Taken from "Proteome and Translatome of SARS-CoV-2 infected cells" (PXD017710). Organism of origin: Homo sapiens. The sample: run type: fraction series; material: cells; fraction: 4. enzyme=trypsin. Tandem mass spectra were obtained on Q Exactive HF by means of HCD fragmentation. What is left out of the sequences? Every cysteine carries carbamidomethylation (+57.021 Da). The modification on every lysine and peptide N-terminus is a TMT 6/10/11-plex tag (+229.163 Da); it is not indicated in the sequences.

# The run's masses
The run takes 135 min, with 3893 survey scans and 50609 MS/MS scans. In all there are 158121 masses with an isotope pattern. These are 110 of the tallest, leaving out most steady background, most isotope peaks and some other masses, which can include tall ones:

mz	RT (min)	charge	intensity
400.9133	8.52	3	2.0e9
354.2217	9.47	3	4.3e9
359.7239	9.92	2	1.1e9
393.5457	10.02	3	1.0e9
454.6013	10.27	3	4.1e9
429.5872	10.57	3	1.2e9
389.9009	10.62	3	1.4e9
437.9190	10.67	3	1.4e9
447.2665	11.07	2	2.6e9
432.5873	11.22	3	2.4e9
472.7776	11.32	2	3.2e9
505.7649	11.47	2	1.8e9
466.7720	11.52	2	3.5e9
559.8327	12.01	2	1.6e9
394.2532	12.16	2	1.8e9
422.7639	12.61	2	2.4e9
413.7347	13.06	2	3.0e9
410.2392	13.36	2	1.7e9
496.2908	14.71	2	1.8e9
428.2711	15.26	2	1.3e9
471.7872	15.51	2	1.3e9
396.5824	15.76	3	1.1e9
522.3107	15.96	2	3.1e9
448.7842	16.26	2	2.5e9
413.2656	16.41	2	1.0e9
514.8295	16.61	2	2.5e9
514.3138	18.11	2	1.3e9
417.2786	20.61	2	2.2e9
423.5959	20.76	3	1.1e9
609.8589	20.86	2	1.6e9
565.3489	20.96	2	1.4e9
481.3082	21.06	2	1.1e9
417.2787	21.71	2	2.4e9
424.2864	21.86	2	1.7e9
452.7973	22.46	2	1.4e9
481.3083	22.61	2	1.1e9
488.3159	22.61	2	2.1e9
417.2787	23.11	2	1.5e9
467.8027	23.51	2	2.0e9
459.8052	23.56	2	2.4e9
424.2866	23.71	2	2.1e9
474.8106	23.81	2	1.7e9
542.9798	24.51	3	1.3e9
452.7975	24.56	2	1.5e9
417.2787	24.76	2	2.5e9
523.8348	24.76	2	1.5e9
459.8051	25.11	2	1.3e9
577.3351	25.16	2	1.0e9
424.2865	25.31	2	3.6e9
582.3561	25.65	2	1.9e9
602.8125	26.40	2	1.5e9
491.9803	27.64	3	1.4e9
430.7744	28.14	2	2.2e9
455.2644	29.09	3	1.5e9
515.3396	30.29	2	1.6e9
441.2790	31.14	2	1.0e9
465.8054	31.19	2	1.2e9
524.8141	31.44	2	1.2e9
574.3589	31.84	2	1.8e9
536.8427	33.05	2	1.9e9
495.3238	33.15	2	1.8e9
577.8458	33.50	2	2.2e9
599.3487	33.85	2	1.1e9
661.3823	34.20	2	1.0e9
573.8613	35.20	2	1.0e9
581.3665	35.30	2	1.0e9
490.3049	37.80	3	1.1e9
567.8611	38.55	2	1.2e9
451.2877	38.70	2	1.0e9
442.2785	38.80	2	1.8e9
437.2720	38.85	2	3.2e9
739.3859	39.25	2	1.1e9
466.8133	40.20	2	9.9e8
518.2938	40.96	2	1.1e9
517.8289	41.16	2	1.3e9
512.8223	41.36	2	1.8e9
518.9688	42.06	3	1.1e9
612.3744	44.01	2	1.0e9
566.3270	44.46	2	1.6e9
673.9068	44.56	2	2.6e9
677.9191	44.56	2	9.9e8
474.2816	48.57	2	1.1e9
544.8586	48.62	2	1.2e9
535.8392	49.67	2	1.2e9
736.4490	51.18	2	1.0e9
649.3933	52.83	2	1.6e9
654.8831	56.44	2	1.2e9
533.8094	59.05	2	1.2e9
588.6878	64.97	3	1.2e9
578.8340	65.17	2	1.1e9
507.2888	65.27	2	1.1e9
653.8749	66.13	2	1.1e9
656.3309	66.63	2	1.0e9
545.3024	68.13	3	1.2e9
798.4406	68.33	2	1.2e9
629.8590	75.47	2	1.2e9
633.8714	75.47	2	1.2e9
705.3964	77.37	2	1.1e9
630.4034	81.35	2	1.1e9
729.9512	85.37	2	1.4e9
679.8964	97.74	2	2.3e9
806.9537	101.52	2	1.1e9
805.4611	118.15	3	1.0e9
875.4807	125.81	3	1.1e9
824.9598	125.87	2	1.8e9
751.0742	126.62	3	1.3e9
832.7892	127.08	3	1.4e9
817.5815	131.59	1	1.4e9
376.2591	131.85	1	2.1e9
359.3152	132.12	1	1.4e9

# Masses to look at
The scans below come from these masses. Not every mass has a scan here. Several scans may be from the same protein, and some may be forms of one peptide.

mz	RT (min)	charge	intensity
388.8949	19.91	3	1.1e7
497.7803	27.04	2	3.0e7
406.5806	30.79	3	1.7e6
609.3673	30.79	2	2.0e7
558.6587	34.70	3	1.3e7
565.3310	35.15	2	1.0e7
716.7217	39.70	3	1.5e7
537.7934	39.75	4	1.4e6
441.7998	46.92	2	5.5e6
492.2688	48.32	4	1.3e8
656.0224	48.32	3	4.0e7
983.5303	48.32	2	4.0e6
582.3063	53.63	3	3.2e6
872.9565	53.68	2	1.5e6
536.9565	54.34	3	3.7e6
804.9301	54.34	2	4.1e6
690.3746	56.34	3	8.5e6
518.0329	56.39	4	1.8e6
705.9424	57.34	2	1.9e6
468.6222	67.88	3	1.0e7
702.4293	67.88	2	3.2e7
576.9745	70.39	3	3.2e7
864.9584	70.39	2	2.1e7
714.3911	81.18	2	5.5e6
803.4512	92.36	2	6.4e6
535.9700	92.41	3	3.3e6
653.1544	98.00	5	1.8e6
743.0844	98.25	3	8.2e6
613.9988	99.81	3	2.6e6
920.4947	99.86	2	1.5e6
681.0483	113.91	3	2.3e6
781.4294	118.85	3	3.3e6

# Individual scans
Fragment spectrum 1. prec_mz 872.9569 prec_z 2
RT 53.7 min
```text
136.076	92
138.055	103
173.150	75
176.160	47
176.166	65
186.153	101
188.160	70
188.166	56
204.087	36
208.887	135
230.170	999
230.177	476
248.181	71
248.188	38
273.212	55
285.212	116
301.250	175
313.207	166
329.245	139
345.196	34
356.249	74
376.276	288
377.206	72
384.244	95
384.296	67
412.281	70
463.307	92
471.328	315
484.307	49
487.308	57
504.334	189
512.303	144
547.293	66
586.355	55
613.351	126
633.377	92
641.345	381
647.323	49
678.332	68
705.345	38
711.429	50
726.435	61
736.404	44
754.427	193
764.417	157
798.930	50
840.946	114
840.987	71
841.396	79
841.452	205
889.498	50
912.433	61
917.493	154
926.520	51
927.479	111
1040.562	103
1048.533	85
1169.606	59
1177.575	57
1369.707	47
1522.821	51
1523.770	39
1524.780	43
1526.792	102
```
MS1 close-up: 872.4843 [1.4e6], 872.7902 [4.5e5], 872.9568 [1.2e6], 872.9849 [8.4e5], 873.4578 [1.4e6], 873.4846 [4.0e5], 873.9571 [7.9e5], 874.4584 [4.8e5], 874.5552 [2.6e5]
Ions assigned: 376.276 = y1 +K, 504.334 = y2 +Q, 633.377 = y3 +E, 764.417 = y4 +M, 927.479 = y5 +Y, 1040.562 = y6 +L, 1169.606 = y7 +E, 377.206 = b1 +M(ox), 705.345 = b4 +AQE, 487.308 = y2-NH3, 384.244 = b2-CH4SO, 512.303 = b3-CH4SO, 641.345 = b4-CH4SO, 754.427 = b5-CH4SO, 917.493 = b6-CH4SO, 1048.533 = b7-CH4SO, 1177.575 = b8-CH4SO, 136.076 = imm Y, 230.170 = cleaved tag
Best hit: M(ox)AQELYMEQK (confidence 0.99)
From: Eukaryotic translation initiation factor 3 subunit B (EIF3B, P55884)

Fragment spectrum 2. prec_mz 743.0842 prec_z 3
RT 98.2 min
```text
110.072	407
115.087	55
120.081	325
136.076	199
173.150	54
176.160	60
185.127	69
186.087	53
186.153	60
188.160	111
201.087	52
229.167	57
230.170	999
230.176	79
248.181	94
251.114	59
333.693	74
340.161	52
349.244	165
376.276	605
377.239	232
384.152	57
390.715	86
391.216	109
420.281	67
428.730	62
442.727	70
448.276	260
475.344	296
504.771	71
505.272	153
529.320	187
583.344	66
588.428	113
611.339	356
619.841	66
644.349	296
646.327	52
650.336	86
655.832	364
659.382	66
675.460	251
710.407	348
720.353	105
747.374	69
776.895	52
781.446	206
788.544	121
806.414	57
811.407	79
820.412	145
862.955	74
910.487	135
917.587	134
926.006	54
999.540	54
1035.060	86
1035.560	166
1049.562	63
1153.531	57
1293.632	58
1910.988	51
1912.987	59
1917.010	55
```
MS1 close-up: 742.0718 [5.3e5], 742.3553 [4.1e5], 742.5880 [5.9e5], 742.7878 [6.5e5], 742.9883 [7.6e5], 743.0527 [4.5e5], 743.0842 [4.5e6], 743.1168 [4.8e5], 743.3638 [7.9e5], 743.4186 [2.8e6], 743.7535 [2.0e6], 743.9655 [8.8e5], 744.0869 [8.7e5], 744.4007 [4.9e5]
Ions assigned: 376.276 = y1 +K, 475.344 = y2 +V, 588.428 = y3 +L, 675.460 = y4 +S, 788.544 = y5 +L, 917.587 = y6 +E, 659.382 = y9^2 +RED, 926.006 = y14^2, 377.239 = b1 +F, 448.276 = b2 +A, 611.339 = b3 +Y, 710.407 = b4 +V, 781.446 = b5 +A, 910.487 = b6 +E, 655.832 = b9^2 +RED, 720.353 = b10^2 +E, 776.895 = b11^2 +L, 820.412 = b12^2 +S, 1049.562 = b7-NH3, 1293.632 = b9-NH3, 811.407 = b12-H2O^2, 349.244 = a1, 420.281 = a2, 583.344 = a3, 201.087 = int. AE, 120.081 = imm F, 136.076 = imm Y, 230.170 = cleaved tag
Best hit: FAYVAEREDELSLVK (confidence 0.99)
From: Cytoplasmic protein NCK2 (NCK2, O43639)

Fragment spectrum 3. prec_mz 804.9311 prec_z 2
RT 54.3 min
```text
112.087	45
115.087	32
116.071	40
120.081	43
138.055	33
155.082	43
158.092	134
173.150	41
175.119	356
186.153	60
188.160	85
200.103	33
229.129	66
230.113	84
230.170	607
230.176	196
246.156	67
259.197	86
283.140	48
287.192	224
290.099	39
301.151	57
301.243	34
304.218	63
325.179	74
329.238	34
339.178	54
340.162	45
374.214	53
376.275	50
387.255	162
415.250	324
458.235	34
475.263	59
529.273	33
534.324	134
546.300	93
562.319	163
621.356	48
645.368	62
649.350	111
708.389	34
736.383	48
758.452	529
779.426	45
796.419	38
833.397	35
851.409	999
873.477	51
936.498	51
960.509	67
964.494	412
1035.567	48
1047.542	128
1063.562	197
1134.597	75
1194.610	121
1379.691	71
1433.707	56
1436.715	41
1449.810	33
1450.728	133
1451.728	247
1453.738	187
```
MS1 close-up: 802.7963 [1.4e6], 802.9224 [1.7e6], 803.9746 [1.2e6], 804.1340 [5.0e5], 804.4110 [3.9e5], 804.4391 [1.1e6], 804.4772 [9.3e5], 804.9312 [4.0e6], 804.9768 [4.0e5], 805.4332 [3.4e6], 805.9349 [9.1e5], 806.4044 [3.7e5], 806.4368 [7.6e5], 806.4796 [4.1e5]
Ions assigned: 175.119 = y1 +R, 246.156 = y2 +A, 374.214 = y3 +Q, 475.263 = y4 +T, 546.300 = y5 +A, 645.368 = y6 +V, 758.452 = y7 +L, 873.477 = y8 +D, 960.509 = y9 +S, 1047.542 = y10 +S, 1194.610 = y11 +F, 287.192 = b1 +G, 415.250 = b2 +Q, 562.319 = b3 +F, 649.350 = b4 +S, 736.383 = b5 +S, 851.409 = b6 +D, 964.494 = b7 +L, 1063.562 = b8 +V, 1134.597 = b9 +A, 158.092 = y1-NH3, 229.129 = y2-NH3, 458.235 = y4-NH3, 529.273 = y5-NH3, 833.397 = b6-H2O, 259.197 = a1, 387.255 = a2, 534.324 = a3, 621.356 = a4, 708.389 = a5, 936.498 = a7, 1035.567 = a8, 796.419 = precursor-NH3^2, 200.103 = int. QA, 230.113 = int. TQ, 283.140 = int. ATQ-H2O, 290.099 = int. SSD, 301.151 = int. ATQ, 112.087 = imm R-NH3, 120.081 = imm F, 230.170 = cleaved tag
Best hit: GQFSSDLVATQAR (confidence 0.99)
From: Unconventional myosin-Ia (MYO1A, Q9UBC5)

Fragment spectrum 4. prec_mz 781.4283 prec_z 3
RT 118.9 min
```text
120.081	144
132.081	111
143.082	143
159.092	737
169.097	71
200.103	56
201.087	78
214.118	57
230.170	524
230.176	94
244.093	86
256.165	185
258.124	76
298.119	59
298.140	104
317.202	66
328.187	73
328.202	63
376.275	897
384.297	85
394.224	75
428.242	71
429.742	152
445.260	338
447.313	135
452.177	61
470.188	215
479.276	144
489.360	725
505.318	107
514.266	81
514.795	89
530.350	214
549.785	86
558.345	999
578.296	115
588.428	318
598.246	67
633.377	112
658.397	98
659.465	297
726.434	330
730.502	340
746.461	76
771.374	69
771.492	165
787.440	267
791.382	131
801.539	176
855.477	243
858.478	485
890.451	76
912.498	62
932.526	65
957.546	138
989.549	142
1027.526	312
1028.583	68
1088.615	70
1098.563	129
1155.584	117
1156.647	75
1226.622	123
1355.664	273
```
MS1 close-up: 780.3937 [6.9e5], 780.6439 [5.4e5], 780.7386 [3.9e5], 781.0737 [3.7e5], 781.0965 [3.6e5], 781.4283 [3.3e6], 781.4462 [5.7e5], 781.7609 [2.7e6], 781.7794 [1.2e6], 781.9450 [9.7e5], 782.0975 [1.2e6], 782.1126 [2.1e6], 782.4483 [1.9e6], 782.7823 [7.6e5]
Ions assigned: 376.275 = y1 +K, 489.360 = y2 +L, 588.428 = y3 +V, 659.465 = y4 +A, 730.502 = y5 +A, 801.539 = y6 +A, 317.202 = b1 +S, 445.260 = b2 +Q, 558.345 = b3 +L, 726.434 = b5 +PA, 855.477 = b6 +E, 912.498 = b7 +G, 1027.526 = b8 +D, 1098.563 = b9 +A, 1155.584 = b10 +G, 1226.622 = b11 +A, 1355.664 = b12 +E, 530.350 = a3, 143.082 = int. AA, 169.097 = int. PA, 200.103 = int. AGA, 201.087 = int. AE, 214.118 = int. AAA, 244.093 = int. GDA, 258.124 = int. WA, 298.140 = int. PAE, 470.188 = int. PAEGD, 159.092 = imm W, 230.170 = cleaved tag
Best hit: SQLPAEGDAGAEWAAAVLK (confidence 0.99)
From: Mediator of DNA damage checkpoint protein 1 (MDC1, Q14676)
Another precursor seems to contribute: LSVEEAVAAGVVGGEIQEK (3+, m/z 781.78): 505.318 = y2, 633.377 = y3, 658.397 = b4, 746.461 = y4, 787.440 = b5, 858.478 = b6, 932.526 = y6, 957.546 = b7, 989.549 = y7, 1028.583 = b8, 1088.615 = y8, 1156.647 = b10

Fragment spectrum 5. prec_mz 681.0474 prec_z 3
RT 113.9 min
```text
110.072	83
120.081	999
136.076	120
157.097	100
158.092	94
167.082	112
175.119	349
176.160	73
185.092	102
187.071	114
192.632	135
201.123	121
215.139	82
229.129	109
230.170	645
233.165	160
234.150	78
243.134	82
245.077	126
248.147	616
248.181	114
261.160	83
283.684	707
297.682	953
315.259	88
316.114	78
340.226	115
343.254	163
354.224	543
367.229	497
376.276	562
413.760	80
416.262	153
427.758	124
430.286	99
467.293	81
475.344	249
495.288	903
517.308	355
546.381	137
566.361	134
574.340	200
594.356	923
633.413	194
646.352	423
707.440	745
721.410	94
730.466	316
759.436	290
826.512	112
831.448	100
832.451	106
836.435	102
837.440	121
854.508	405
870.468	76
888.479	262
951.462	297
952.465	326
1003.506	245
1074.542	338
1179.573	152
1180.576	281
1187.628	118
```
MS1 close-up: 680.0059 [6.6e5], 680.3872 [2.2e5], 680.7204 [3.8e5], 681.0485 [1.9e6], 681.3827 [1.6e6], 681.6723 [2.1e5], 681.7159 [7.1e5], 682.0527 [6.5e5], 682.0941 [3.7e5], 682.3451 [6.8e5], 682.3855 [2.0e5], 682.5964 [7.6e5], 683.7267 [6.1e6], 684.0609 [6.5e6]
Ions assigned: 175.119 = y1 +R, 416.262 = y4 +GLA, 517.308 = y5 +T, 646.352 = y6 +Q(deam), 759.436 = y7 +I, 888.479 = y8 +E, 1003.506 = y9 +D, 1074.542 = y10 +A, 1187.628 = y11 +I, 367.229 = b1 +H, 495.288 = b2 +Q, 248.147 = b2^2, 594.356 = b3 +V, 297.682 = b3^2, 707.440 = b4 +L, 354.224 = b4^2, 854.508 = b5 +F, 427.758 = b5^2, 158.092 = y1-NH3, 229.129 = y2-NH3, 870.468 = y8-H2O, 467.293 = a2, 566.361 = a3, 826.512 = a5, 187.071 = int. AD, 215.139 = int. EI-CO, 233.165 = int. LF-CO, 243.134 = int. EI, 245.077 = int. DE, 261.160 = int. LF, 316.114 = int. ADE, 110.072 = imm H, 120.081 = imm F, 230.170 = cleaved tag
Best hit: HQVLFIADEIQ(deam)TGLAR (confidence 0.99)
From: Ornithine aminotransferase, mitochondrial (OAT, P04181)

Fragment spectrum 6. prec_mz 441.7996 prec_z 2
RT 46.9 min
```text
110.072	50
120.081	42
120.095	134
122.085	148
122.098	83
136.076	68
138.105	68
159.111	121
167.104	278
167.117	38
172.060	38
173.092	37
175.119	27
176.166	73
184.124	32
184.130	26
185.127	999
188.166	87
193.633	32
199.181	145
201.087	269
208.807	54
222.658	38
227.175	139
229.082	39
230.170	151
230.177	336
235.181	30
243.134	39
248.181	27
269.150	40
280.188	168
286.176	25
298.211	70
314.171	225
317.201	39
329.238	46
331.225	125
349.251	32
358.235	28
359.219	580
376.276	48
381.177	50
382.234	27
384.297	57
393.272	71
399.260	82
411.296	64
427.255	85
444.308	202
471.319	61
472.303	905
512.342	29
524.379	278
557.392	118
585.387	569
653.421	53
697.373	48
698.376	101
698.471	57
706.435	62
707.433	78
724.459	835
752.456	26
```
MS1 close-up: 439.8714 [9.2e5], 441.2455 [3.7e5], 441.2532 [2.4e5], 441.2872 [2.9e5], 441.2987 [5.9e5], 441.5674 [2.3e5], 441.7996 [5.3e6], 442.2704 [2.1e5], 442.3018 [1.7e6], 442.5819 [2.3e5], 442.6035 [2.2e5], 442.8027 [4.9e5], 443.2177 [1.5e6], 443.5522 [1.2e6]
Ions assigned: -
Best hit: unidentified

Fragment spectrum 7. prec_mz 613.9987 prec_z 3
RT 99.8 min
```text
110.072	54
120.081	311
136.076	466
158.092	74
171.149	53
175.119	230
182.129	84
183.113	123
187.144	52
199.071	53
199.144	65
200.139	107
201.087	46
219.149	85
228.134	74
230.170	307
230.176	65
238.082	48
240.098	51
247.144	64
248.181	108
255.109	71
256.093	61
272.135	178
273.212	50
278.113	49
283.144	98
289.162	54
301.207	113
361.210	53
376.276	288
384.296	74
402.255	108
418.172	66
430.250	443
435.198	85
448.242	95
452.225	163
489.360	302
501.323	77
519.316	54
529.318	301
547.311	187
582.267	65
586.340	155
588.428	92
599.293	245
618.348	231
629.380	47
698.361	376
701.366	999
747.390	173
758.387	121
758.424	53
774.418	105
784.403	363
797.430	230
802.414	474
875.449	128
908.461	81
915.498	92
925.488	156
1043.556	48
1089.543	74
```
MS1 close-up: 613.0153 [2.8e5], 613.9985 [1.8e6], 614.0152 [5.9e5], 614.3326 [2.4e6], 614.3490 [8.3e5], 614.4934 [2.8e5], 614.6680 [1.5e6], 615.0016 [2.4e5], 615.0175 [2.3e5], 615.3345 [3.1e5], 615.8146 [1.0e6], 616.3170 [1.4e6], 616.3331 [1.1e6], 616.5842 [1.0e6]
Ions assigned: 175.119 = y1 +R, 289.162 = y2 +N, 452.225 = y3 +Y, 599.293 = y4 +F, 698.361 = y5 +V, 797.430 = y6 +V, 925.488 = y7 +Q, 301.207 = b1 +A, 430.250 = b2 +E, 529.318 = b3 +V, 586.340 = b4 +G, 701.366 = b5 +D, 802.414 = b6 +T, 915.498 = b7 +I, 1043.556 = b8 +Q, 158.092 = y1-NH3, 272.135 = y2-NH3, 435.198 = y3-NH3, 582.267 = y4-NH3, 908.461 = y7-NH3, 784.403 = b6-H2O, 273.212 = a1, 402.255 = a2, 501.323 = a3, 774.418 = a6, 171.149 = int. VV-CO, 199.144 = int. VV, 200.139 = int. QV-CO, 219.149 = int. VF-CO, 228.134 = int. QV, 247.144 = int. VF, 278.113 = int. YN, 120.081 = imm F, 136.076 = imm Y, 230.170 = cleaved tag
Best hit: AEVGDTIQVVFYNR (confidence 0.99)
From: Hephaestin (HEPH, Q9BQS7)

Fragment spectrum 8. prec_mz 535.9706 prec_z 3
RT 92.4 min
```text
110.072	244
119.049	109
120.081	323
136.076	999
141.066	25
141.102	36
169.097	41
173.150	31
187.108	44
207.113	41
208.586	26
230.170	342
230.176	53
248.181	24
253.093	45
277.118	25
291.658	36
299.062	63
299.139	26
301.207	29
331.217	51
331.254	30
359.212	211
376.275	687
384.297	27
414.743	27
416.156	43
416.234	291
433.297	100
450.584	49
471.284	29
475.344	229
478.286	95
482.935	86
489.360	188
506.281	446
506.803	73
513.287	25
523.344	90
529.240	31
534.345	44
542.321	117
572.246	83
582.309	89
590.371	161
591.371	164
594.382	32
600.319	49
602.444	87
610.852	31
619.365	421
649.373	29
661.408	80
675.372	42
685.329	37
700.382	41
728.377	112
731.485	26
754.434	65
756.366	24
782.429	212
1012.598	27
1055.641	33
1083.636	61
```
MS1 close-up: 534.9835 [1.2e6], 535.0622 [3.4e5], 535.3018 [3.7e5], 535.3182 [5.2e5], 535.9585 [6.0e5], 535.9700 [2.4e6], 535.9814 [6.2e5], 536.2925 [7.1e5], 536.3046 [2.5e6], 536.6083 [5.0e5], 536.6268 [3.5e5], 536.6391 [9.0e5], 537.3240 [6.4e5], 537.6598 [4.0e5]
Ions assigned: 376.275 = y1 +K, 475.344 = y2 +V, 590.371 = y3 +D, 661.408 = y4 +A, 359.212 = b1 +E, 506.281 = b2 +F, 619.365 = b3 +I, 782.429 = b4 +Y, 331.217 = a1, 478.286 = a2, 591.371 = a3, 754.434 = a4, 120.081 = imm F, 136.076 = imm Y, 230.170 = cleaved tag
Best hit: EFIYYADVK (confidence 0.99)
From: Ras-related protein Rab-9A (RAB9A, P51151) (or a close relative)

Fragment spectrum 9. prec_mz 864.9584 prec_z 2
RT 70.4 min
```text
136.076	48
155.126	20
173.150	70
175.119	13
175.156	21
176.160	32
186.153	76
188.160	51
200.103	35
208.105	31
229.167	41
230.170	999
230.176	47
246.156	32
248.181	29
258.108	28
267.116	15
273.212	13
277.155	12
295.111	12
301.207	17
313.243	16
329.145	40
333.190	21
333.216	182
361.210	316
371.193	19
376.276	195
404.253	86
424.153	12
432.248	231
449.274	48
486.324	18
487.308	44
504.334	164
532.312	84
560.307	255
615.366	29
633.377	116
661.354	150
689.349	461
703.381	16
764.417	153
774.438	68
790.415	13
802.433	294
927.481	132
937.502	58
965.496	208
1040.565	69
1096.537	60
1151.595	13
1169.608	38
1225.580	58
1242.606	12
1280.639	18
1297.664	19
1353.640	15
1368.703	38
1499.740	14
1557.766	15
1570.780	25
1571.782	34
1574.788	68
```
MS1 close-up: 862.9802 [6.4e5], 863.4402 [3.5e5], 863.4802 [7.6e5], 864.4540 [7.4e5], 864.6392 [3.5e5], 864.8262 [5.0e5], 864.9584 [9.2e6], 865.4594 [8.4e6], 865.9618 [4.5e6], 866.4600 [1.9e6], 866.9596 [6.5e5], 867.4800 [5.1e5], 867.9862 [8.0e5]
Against scan 1, the neutral mass is about 16.00 Da lighter. Recurring here: that scan's y1, y2, y3, y4, y5, y6 and y7. Moved by the same mass: scan 1's b1 to 361.210, b4 to 689.349.
Ions assigned: 376.276 = y1 +K, 504.334 = y2 +Q, 633.377 = y3 +E, 764.417 = y4 +M, 927.481 = y5 +Y, 1040.565 = y6 +L, 1169.608 = y7 +E, 1297.664 = y8 +Q, 1368.703 = y9 +A, 361.210 = b1 +M, 432.248 = b2 +A, 560.307 = b3 +Q, 689.349 = b4 +E, 802.433 = b5 +L, 965.496 = b6 +Y, 1096.537 = b7 +M, 1225.580 = b8 +E, 1353.640 = b9 +Q, 486.324 = y2-H2O, 487.308 = y2-NH3, 615.366 = y3-H2O, 1151.595 = y7-H2O, 1280.639 = y8-NH3, 333.216 = a1, 404.253 = a2, 532.312 = a3, 661.354 = a4, 774.438 = a5, 937.502 = a6, 200.103 = int. AQ, 258.108 = int. QE, 267.116 = int. YM-CO, 277.155 = int. LY, 295.111 = int. YM, 329.145 = int. AQE, 371.193 = int. QEL, 424.153 = int. YME, 136.076 = imm Y, 230.170 = cleaved tag
Best hit: MAQELYMEQK (confidence 0.99)
From: Eukaryotic translation initiation factor 3 subunit B (EIF3B, P55884)

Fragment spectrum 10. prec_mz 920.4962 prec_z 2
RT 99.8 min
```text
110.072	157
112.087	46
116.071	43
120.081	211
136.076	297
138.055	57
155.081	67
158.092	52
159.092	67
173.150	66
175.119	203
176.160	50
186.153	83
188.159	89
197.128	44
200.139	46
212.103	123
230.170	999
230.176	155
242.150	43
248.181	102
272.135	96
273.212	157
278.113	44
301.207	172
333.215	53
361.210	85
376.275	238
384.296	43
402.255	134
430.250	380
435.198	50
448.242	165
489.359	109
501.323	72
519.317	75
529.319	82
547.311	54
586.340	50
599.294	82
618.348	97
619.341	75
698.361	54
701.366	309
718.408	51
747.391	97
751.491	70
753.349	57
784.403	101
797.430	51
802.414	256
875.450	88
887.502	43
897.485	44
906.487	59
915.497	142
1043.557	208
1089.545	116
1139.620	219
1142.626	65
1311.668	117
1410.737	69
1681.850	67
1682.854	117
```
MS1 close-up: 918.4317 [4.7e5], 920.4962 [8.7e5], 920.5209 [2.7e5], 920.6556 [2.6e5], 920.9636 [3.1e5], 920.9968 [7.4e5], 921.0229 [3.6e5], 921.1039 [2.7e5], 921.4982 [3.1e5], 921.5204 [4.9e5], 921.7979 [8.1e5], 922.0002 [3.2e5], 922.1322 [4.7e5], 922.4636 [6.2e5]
The same neutral mass as scan 7, in a different charge state and at about the same time. Recurring here: scan 7's b5, b6, b7, b8, y1, y4, y5 and y6.
Ions assigned: 175.119 = y1 +R, 599.294 = y4 +FYN, 698.361 = y5 +V, 797.430 = y6 +V, 1139.620 = y9 +TIQ, 1311.668 = y11 +GD, 1410.737 = y12 +V, 301.207 = b1 +A, 430.250 = b2 +E, 529.319 = b3 +V, 586.340 = b4 +G, 701.366 = b5 +D, 802.414 = b6 +T, 915.497 = b7 +I, 1043.557 = b8 +Q, 1142.626 = b9 +V, 158.092 = y1-NH3, 272.135 = y2-NH3, 435.198 = y3-NH3, 784.403 = b6-H2O, 897.485 = b7-H2O, 273.212 = a1, 402.255 = a2, 501.323 = a3, 887.502 = a7, 242.150 = int. IQ, 278.113 = int. YN, 112.087 = imm R-NH3, 120.081 = imm F, 136.076 = imm Y, 230.170 = cleaved tag
Best hit: AEVGDTIQVVFYNR (confidence 0.99)
From: Hephaestin (HEPH, Q9BQS7)

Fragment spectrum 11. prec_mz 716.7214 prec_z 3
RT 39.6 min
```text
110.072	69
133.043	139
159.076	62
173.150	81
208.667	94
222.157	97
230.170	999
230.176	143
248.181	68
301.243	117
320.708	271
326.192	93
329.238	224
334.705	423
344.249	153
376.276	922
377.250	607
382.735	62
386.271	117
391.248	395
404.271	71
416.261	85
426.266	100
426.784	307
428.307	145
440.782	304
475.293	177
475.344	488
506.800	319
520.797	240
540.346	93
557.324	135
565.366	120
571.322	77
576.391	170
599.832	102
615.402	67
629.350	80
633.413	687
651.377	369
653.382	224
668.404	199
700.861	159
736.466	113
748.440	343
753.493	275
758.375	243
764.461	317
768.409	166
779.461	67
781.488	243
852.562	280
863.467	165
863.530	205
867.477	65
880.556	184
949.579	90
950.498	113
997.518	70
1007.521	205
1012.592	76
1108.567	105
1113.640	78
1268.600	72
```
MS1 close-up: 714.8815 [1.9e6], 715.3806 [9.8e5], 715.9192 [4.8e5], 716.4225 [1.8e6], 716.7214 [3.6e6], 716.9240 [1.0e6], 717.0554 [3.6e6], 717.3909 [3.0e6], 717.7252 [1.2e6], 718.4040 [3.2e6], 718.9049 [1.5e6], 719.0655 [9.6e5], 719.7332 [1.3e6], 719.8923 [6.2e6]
Ions assigned: 376.276 = y1 +K, 475.344 = y2 +V, 576.391 = y3 +T, 633.413 = y4 +G, 748.440 = y5 +D, 863.467 = y6 +D, 950.498 = y7 +S, 1007.521 = y8 +G, 1108.567 = y9 +T, 1268.600 = y10 +C, 386.271 = b1 +R, 540.346 = b3 +GP, 668.404 = b4 +Q, 334.705 = b4^2, 781.488 = b5 +L, 391.248 = b5^2, 880.556 = b6 +V, 440.782 = b6^2, 520.797 = b7^2 +C, 571.322 = b8^2 +T, 599.832 = b9^2 +G, 700.861 = b11^2 +SD, 758.375 = b12^2 +D, 615.402 = y4-H2O, 426.266 = b2-NH3, 651.377 = b4-NH3, 326.192 = b4-NH3^2, 764.461 = b5-NH3, 382.735 = b5-NH3^2, 863.530 = b6-NH3, 753.493 = a5, 852.562 = a6, 159.076 = int. TG, 133.043 = imm C(cam), 230.170 = cleaved tag
Best hit: RGPQLVCTGSDDGTVK (confidence 0.99)
From: U5 small nuclear ribonucleoprotein 40 kDa protein (SNRNP40, Q96DI7)

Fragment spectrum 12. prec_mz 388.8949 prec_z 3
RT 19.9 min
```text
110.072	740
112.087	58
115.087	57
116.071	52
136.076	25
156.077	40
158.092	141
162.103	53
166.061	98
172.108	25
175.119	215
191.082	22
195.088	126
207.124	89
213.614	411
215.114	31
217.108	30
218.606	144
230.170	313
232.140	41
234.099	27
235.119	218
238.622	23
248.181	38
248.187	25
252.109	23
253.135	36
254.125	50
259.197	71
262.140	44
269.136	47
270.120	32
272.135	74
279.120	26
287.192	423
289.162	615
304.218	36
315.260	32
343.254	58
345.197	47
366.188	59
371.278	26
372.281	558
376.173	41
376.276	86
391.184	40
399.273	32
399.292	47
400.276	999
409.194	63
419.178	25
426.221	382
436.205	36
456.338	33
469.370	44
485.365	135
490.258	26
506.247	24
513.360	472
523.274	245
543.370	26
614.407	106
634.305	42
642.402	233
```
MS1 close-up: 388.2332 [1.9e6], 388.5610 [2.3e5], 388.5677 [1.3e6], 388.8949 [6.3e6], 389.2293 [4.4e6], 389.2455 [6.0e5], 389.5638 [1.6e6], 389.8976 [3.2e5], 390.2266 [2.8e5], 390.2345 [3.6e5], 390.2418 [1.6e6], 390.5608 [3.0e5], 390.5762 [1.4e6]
Ions assigned: 175.119 = y1 +R, 232.140 = y2 +G, 289.162 = y3 +G, 426.221 = y4 +H, 213.614 = y4^2, 523.274 = y5 +P, 262.140 = y5^2, 287.192 = b1 +G, 400.276 = b2 +I, 513.360 = b3 +L, 642.402 = b4 +E, 158.092 = y1-NH3, 215.114 = y2-NH3, 272.135 = y3-NH3, 409.194 = y4-NH3, 506.247 = y5-NH3, 634.305 = y6-H2O, 259.197 = a1, 372.281 = a2, 485.365 = a3, 614.407 = a4, 195.088 = int. HG, 207.124 = int. PH-CO, 235.119 = int. PH, 252.109 = int. HGG, 110.072 = imm H, 112.087 = imm R-NH3, 230.170 = cleaved tag
Best hit: GILEPHGGR (confidence 0.99)
From: Hephaestin (HEPH, Q9BQS7)

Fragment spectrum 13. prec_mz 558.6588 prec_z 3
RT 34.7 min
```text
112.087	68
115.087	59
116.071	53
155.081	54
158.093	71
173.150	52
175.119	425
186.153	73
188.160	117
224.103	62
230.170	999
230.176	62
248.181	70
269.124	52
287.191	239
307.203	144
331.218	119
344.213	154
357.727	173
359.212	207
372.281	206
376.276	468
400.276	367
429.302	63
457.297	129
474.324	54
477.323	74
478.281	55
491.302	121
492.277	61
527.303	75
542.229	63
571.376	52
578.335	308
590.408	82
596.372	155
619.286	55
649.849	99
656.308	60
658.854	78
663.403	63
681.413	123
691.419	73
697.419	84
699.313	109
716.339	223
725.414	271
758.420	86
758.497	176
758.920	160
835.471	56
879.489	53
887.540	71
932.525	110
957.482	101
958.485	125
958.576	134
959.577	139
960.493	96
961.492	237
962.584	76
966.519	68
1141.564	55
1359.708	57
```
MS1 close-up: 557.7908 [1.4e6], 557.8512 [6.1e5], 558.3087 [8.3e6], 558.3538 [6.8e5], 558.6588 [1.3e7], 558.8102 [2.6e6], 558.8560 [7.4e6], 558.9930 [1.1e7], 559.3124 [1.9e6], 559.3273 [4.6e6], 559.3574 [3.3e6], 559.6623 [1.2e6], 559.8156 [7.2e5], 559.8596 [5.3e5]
Ions assigned: 376.276 = y1 +K, 491.302 = y2 +D, 578.335 = y3 +S, 691.419 = y4 +I, 835.471 = y6 +GS, 932.525 = y7 +P, 344.213 = b1 +N, 457.297 = b2 +L, 307.203 = b3^2 +R, 492.277 = b7^2, 649.849 = b10^2 +ISD, 596.372 = b3-NH3, 725.414 = b4-NH3, 879.489 = b6-NH3, 966.519 = b7-NH3, 429.302 = a2, 112.087 = imm R-NH3, 230.170 = cleaved tag
Best hit: NLREPGSISDK (confidence 0.99)
From: Hephaestin (HEPH, Q9BQS7)

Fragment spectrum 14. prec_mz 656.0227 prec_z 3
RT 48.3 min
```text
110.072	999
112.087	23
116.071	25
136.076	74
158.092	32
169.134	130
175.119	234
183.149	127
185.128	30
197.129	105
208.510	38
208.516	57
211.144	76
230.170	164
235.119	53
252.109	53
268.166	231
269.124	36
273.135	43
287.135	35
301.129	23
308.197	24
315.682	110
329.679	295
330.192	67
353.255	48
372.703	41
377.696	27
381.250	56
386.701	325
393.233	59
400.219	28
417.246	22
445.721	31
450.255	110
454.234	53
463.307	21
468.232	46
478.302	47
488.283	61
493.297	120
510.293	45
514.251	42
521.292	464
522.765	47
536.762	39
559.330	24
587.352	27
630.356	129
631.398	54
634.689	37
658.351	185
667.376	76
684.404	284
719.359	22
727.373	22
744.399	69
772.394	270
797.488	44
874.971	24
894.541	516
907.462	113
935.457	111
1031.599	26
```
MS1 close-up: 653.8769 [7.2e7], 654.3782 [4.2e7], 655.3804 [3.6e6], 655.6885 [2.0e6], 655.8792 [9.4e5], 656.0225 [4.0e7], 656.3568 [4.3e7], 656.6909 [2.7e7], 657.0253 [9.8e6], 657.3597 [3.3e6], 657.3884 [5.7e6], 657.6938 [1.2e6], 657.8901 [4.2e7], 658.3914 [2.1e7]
Ions assigned: 175.119 = y1 +R, 417.246 = y3 +LE, 488.283 = y4 +A, 587.352 = y5 +V, 684.404 = y6 +P, 797.488 = y7 +L, 894.541 = y8 +P, 1031.599 = y9 +H, 393.233 = b1 +Y, 450.255 = b2 +G, 521.292 = b3 +A, 658.351 = b4 +H, 329.679 = b4^2, 772.394 = b5 +N, 386.701 = b5^2, 935.457 = b6 +Y, 468.232 = b6^2, 536.762 = b7^2 +H, 158.092 = y1-NH3, 287.135 = y2-NH3, 400.219 = y3-NH3, 667.376 = y6-NH3, 377.696 = b5-H2O^2, 493.297 = a3, 630.356 = a4, 744.399 = a5, 907.462 = a6, 169.134 = int. PV-CO, 183.149 = int. PL-CO, 185.128 = int. AL, 197.129 = int. PV, 211.144 = int. PL, 235.119 = int. HP, 252.109 = int. HN, 268.166 = int. PVA, 273.135 = int. YH-CO, 301.129 = int. YH, 308.197 = int. PLP, 381.250 = int. LPVA, 478.302 = int. PLPVA, 510.293 = int. PVALE, 110.072 = imm H, 112.087 = imm R-NH3, 136.076 = imm Y, 230.170 = cleaved tag
Best hit: YGAHNYHPLPVALER (confidence 0.99)
From: Ornithine aminotransferase, mitochondrial (OAT, P04181)

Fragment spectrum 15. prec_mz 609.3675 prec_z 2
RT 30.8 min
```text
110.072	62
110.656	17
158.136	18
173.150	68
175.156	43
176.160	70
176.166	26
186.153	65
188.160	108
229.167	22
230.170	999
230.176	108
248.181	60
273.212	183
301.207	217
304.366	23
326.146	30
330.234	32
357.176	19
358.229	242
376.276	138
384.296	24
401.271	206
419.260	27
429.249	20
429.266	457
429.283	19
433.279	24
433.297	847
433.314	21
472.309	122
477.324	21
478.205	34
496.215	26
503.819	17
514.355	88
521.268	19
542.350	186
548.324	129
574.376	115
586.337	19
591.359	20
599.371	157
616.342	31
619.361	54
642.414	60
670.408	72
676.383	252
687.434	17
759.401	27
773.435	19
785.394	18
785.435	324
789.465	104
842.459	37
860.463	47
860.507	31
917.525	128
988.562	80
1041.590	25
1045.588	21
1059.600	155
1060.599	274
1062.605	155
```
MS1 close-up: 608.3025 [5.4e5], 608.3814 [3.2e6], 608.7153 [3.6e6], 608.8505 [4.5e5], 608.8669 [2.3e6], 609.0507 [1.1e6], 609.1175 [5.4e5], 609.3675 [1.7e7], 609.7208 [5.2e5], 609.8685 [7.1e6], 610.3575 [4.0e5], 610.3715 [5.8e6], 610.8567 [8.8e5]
Ions assigned: 376.276 = y1 +K, 433.297 = y2 +G, 548.324 = y3 +D, 619.361 = y4 +A, 676.383 = y5 +G, 789.465 = y6 +L, 860.507 = y7 +A, 917.525 = y8 +G, 301.207 = b1 +A, 358.229 = b2 +G, 429.266 = b3 +A, 542.350 = b4 +L, 599.371 = b5 +G, 670.408 = b6 +A, 785.435 = b7 +D, 842.459 = b8 +G, 273.212 = a1, 330.234 = a2, 401.271 = a3, 514.355 = a4, 642.414 = a6, 357.176 = int. LGAD, 230.170 = cleaved tag
Best hit: AGALGADGK (confidence 0.99)
From: Hephaestin (HEPH, Q9BQS7)

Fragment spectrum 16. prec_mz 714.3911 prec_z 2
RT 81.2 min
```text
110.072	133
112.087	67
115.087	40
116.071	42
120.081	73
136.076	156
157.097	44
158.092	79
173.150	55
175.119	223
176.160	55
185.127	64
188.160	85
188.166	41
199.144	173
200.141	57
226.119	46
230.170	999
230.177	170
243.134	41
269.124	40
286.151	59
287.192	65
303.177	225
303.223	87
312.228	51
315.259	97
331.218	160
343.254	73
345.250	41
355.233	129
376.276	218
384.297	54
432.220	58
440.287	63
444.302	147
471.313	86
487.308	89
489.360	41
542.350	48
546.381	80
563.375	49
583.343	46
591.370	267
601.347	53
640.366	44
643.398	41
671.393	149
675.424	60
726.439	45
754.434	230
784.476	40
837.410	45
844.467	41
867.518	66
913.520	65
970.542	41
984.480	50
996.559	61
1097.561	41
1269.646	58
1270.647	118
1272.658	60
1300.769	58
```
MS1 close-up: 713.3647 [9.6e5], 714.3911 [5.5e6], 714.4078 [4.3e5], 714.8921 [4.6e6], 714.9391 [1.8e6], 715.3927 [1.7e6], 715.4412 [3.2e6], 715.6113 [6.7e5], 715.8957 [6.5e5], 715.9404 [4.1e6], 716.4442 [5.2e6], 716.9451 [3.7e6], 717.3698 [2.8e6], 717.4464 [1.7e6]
Ions assigned: 175.119 = y1 +R, 303.177 = y2 +Q, 432.220 = y3 +E, 837.410 = y6 +YLE, 984.480 = y7 +F, 1097.561 = y8 +L, 331.218 = b1 +T, 444.302 = b2 +L, 591.370 = b3 +F, 754.434 = b4 +Y, 867.518 = b5 +L, 996.559 = b6 +E, 158.092 = y1-NH3, 286.151 = y2-NH3, 303.223 = a1, 563.375 = a3, 726.439 = a4, 112.087 = imm R-NH3, 120.081 = imm F, 136.076 = imm Y, 230.170 = cleaved tag
Best hit: TLFYLEEQR (confidence 0.99)
From: Unconventional myosin-Ia (MYO1A, Q9UBC5)

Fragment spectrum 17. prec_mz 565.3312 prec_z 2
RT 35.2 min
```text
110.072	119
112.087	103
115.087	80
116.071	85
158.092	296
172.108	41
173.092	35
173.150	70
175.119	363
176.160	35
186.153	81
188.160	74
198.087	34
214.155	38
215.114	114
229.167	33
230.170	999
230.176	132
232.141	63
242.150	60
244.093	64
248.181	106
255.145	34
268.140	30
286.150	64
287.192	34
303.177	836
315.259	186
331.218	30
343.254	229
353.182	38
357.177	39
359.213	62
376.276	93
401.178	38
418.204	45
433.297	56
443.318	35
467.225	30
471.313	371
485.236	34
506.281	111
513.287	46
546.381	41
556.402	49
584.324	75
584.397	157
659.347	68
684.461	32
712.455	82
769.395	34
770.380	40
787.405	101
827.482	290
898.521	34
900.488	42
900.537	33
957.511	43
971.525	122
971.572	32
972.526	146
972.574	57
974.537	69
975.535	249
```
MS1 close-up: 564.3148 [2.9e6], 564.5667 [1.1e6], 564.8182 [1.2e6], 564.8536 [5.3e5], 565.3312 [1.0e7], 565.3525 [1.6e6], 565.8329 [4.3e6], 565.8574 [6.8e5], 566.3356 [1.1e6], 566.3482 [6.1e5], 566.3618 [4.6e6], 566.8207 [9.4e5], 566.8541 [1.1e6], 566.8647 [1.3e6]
Ions assigned: 175.119 = y1 +R, 232.141 = y2 +G, 303.177 = y3 +A, 418.204 = y4 +D, 659.347 = y6 +LQ, 787.405 = y7 +Q, 343.254 = b1 +I, 471.313 = b2 +Q, 584.397 = b3 +L, 712.455 = b4 +Q, 827.482 = b5 +D, 898.521 = b6 +A, 158.092 = y1-NH3, 215.114 = y2-NH3, 286.150 = y3-NH3, 401.178 = y4-NH3, 769.395 = y7-H2O, 770.380 = y7-NH3, 315.259 = a1, 443.318 = a2, 556.402 = a3, 684.461 = a4, 214.155 = int. QL-CO, 242.150 = int. QL, 244.093 = int. QD, 357.177 = int. LQD, 485.236 = int. QLQD, 112.087 = imm R-NH3, 230.170 = cleaved tag
Best hit: IQLQDAGR (confidence 0.99)
From: Mitochondrial glutamate carrier 1 (SLC25A22, Q9H936) (or a close relative)

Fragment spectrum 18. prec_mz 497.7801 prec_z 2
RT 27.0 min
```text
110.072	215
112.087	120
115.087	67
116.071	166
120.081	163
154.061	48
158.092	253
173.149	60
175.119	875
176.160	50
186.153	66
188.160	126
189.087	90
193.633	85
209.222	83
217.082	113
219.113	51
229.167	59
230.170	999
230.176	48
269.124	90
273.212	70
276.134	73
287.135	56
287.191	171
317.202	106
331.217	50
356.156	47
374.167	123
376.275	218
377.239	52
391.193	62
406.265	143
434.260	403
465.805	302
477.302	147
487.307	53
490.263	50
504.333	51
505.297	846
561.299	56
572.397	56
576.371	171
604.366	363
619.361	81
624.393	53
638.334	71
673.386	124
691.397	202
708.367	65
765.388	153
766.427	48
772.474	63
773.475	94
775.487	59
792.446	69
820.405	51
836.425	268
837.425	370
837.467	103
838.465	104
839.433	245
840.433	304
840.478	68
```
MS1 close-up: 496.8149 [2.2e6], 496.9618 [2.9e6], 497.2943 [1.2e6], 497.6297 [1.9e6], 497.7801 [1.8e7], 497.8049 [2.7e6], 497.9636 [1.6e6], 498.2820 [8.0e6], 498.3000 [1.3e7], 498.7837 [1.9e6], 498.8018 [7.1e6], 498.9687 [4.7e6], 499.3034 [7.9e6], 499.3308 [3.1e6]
Ions assigned: 175.119 = y1 +R, 391.193 = y3 +SE, 490.263 = y4 +V, 561.299 = y5 +A, 708.367 = y6 +F, 287.191 = b1 +G, 434.260 = b2 +F, 505.297 = b3 +A, 604.366 = b4 +V, 691.397 = b5 +S, 158.092 = y1-NH3, 287.135 = y2-NH3, 374.167 = y3-NH3, 673.386 = b5-H2O, 406.265 = a2, 477.302 = a3, 576.371 = a4, 189.087 = int. SE-CO, 217.082 = int. SE, 219.113 = int. FA, 112.087 = imm R-NH3, 120.081 = imm F, 230.170 = cleaved tag
Best hit: GFAVSER (confidence 0.99)
From: Isochorismatase domain-containing protein 1 (ISOC1, Q96CN7)

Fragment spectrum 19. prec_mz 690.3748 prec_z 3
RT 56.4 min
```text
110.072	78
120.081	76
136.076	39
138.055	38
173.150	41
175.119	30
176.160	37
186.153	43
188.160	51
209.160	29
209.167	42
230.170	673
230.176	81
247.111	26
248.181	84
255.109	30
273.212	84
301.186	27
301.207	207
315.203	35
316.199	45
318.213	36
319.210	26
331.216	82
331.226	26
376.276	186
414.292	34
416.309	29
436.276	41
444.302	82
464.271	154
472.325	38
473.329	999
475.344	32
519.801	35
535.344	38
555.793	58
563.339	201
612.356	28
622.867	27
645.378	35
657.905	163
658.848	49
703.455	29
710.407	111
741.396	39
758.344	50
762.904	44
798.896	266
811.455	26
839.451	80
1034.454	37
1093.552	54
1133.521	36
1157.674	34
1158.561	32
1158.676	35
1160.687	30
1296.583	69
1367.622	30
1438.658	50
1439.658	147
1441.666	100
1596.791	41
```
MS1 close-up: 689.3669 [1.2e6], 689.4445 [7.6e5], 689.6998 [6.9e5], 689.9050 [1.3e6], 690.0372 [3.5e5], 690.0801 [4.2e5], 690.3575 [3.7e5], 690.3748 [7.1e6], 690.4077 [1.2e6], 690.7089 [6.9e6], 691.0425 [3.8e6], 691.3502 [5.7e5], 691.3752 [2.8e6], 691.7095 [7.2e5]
Ions assigned: 376.276 = y1 +K, 473.329 = y2 +P, 645.378 = y4 +GD, 301.207 = b1 +A, 464.271 = b2 +Y, 563.339 = b3 +V, 710.407 = b4 +F, 839.451 = b5 +E, 555.793 = b7^2 +RD, 1596.791 = b12, 798.896 = b12^2, 1093.552 = b7-NH3, 273.212 = a1, 436.276 = a2, 535.344 = a3, 811.455 = a5, 120.081 = imm F, 136.076 = imm Y, 230.170 = cleaved tag
Best hit: AYVFERDQSVGDPK (confidence 0.99)
From: Lysosome membrane protein 2 (SCARB2, Q14108)

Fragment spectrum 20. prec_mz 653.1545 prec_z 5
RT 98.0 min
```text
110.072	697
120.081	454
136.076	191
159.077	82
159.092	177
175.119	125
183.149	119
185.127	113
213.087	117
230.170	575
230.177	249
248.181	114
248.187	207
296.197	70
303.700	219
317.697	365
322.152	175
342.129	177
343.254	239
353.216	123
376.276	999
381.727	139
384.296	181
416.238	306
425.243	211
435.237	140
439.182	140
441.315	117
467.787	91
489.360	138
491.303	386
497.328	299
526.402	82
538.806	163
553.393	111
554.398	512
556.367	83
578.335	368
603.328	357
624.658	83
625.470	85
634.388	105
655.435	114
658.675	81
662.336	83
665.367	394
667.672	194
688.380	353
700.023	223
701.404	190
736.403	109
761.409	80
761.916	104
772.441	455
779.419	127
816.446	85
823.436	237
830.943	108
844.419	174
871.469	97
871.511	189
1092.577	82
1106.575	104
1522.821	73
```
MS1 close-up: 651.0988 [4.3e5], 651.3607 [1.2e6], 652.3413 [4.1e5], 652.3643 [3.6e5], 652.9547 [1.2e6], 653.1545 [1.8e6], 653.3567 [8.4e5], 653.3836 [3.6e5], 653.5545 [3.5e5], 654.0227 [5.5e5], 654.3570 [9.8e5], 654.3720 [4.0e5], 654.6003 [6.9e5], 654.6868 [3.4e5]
Ions assigned: 376.276 = y1 +K, 491.303 = y2 +D, 578.335 = y3 +S, 665.367 = y4 +S, 736.403 = y5 +A, 823.436 = y6 +S, 1092.577 = y18^2, 343.254 = b1 +L, 497.328 = b3 +PG, 634.388 = b4 +H, 317.697 = b4^2, 353.216 = b5^2 +A, 381.727 = b6^2 +G, 425.243 = b7^2 +S, 538.806 = b9^2 +IN, 603.328 = b10^2 +E, 688.380 = b12^2 +VA, 1522.821 = b13 +F, 761.916 = b13^2, 624.658 = b16^3 +HPD, 667.672 = b17^3 +E, 700.023 = b18^3 +P, 416.238 = b7-H2O^2, 159.077 = int. SA, 213.087 = int. PD, 342.129 = int. PDE, 439.182 = int. PDEP, 110.072 = imm H, 120.081 = imm F, 230.170 = cleaved tag
Best hit: LPGHAGSINEVAFHPDEPIIISASSDK selected as M+2 (confidence 0.99)
From: U5 small nuclear ribonucleoprotein 40 kDa protein (SNRNP40, Q96DI7)

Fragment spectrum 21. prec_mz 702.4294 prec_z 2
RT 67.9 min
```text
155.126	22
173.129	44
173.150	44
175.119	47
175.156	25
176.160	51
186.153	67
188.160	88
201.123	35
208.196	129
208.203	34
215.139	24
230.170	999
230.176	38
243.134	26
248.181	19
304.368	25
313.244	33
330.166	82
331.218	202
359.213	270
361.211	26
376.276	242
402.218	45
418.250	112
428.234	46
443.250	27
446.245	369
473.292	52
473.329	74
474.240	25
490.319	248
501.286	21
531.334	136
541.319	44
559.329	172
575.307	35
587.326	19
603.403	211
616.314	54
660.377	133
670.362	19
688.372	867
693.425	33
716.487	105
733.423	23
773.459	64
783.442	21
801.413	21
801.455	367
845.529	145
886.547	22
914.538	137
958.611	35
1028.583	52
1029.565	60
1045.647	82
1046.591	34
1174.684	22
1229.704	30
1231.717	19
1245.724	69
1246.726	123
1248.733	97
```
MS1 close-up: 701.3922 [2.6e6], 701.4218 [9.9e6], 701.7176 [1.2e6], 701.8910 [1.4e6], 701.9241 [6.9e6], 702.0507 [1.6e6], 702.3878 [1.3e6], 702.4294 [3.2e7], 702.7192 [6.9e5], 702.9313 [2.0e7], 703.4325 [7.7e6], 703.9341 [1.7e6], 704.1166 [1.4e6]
Ions assigned: 376.276 = y1 +K, 490.319 = y2 +N, 603.403 = y3 +I, 716.487 = y4 +I, 845.529 = y5 +E, 958.611 = y6 +I, 1045.647 = y7 +S, 359.213 = b1 +E, 446.245 = b2 +S, 559.329 = b3 +I, 688.372 = b4 +E, 801.455 = b5 +I, 914.538 = b6 +I, 1028.583 = b7 +N, 473.292 = y2-NH3, 428.234 = b2-H2O, 541.319 = b3-H2O, 670.362 = b4-H2O, 783.442 = b5-H2O, 331.218 = a1, 418.250 = a2, 531.334 = a3, 660.377 = a4, 773.459 = a5, 886.547 = a6, 693.425 = precursor-H2O^2, 173.129 = int. SI-CO, 201.123 = int. SI, 215.139 = int. IE-CO, 243.134 = int. IE, 330.166 = int. SIE, 443.250 = int. SIEI, 230.170 = cleaved tag
Best hit: ESIEIINK (confidence 0.99)
From: Ornithine aminotransferase, mitochondrial (OAT, P04181)

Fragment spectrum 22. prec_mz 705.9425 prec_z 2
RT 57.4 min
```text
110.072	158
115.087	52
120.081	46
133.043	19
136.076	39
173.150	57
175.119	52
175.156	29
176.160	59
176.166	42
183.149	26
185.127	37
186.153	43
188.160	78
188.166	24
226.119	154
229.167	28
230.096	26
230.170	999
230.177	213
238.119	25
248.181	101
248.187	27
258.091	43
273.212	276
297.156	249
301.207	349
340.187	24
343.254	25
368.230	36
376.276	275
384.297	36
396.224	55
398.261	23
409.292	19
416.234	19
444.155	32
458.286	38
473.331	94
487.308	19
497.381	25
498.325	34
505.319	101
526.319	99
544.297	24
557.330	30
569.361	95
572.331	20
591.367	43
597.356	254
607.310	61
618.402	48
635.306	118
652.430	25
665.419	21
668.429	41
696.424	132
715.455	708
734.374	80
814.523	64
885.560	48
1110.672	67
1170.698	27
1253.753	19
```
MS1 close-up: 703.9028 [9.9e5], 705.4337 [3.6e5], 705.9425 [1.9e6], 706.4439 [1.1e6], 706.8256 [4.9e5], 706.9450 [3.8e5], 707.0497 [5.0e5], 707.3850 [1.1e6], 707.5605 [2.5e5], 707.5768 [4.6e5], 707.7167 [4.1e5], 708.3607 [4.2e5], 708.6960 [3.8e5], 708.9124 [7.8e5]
Ions assigned: 376.276 = y1 +K, 505.319 = y2 +E, 618.402 = y3 +L, 715.455 = y4 +P, 814.523 = y5 +V, 885.560 = y6 +A, 1110.672 = y8 +PQ, 301.207 = b1 +A, 398.261 = b2 +P, 526.319 = b3 +Q, 597.356 = b4 +A, 696.424 = b5 +V, 487.308 = y2-H2O, 273.212 = a1, 498.325 = a3, 569.361 = a4, 668.429 = a5, 226.119 = int. PQ, 297.156 = int. PQA, 340.187 = int. PLE, 396.224 = int. PQAV, 230.170 = cleaved tag
Best hit: APQAVPLEK (confidence 0.99)
From: Mediator of DNA damage checkpoint protein 1 (MDC1, Q14676)

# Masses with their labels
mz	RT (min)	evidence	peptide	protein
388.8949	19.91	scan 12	GILEPHGGR	HEPH
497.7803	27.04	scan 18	GFAVSER	ISOC1
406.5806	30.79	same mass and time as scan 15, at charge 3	AGALGADGK	HEPH
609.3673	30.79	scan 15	AGALGADGK	HEPH
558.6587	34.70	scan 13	NLREPGSISDK	HEPH
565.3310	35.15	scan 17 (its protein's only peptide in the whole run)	IQLQDAGR	SLC25A22 (or a close relative) (rests on one peptide)
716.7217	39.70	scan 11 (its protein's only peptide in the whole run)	RGPQLVCTGSDDGTVK	SNRNP40 (rests on one peptide)
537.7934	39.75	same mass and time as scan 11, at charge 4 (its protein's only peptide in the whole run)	RGPQLVCTGSDDGTVK	SNRNP40 (rests on one peptide)
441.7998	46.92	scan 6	unlabelled	-
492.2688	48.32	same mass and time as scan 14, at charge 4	YGAHNYHPLPVALER	OAT
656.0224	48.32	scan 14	YGAHNYHPLPVALER	OAT
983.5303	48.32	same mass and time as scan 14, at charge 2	YGAHNYHPLPVALER	OAT
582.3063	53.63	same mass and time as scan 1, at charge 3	M(ox)AQELYMEQK	EIF3B
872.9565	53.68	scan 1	M(ox)AQELYMEQK	EIF3B
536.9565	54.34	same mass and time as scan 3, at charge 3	GQFSSDLVATQAR	MYO1A
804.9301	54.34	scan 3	GQFSSDLVATQAR	MYO1A
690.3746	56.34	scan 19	AYVFERDQSVGDPK	SCARB2
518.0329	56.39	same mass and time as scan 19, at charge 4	AYVFERDQSVGDPK	SCARB2
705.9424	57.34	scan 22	APQAVPLEK	MDC1
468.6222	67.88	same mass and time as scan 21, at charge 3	ESIEIINK	OAT
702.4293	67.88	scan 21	ESIEIINK	OAT
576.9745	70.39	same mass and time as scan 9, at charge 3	MAQELYMEQK	EIF3B
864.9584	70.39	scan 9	MAQELYMEQK	EIF3B
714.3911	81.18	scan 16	TLFYLEEQR	MYO1A
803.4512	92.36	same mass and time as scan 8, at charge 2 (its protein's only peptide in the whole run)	EFIYYADVK	RAB9A (or a close relative) (rests on one peptide)
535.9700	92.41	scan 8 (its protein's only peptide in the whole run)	EFIYYADVK	RAB9A (or a close relative) (rests on one peptide)
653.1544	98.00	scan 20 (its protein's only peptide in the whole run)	LPGHAGSINEVAFHPDEPIIISASSDK selected as M+2	SNRNP40 (rests on one peptide)
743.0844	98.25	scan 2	FAYVAEREDELSLVK	NCK2
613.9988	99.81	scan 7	AEVGDTIQVVFYNR	HEPH
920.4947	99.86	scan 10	AEVGDTIQVVFYNR	HEPH
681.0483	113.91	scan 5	HQVLFIADEIQ(deam)TGLAR	OAT
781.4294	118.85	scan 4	SQLPAEGDAGAEWAAAVLK	MDC1

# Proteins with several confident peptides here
- Scans 3 and 16: 2 peptides of Unconventional myosin-Ia (MYO1A, Q9UBC5). These scans cover residues 598-610 and 685-693 of its 1043 residues.
- Scans 4 and 22: 2 peptides of Mediator of DNA damage checkpoint protein 1 (MDC1, Q14676). These scans cover residues 385-393 and 598-616 of its 2089 residues.
- Scans 5, 14 and 21: 3 peptides of Ornithine aminotransferase, mitochondrial (OAT, P04181). These scans cover residues 50-64, 256-271 and 427-434 of its 439 residues.
- Scans 7, 10, 12, 13 and 15: 4 peptides of Hephaestin (HEPH, Q9BQS7). These scans cover residues 405-415, 462-475, 562-570 and 906-914 of its 1158 residues.
- Scans 11 and 20: 2 peptides of U5 small nuclear ribonucleoprotein 40 kDa protein (SNRNP40, Q96DI7). These scans cover residues 162-177 and 323-349 of its 357 residues.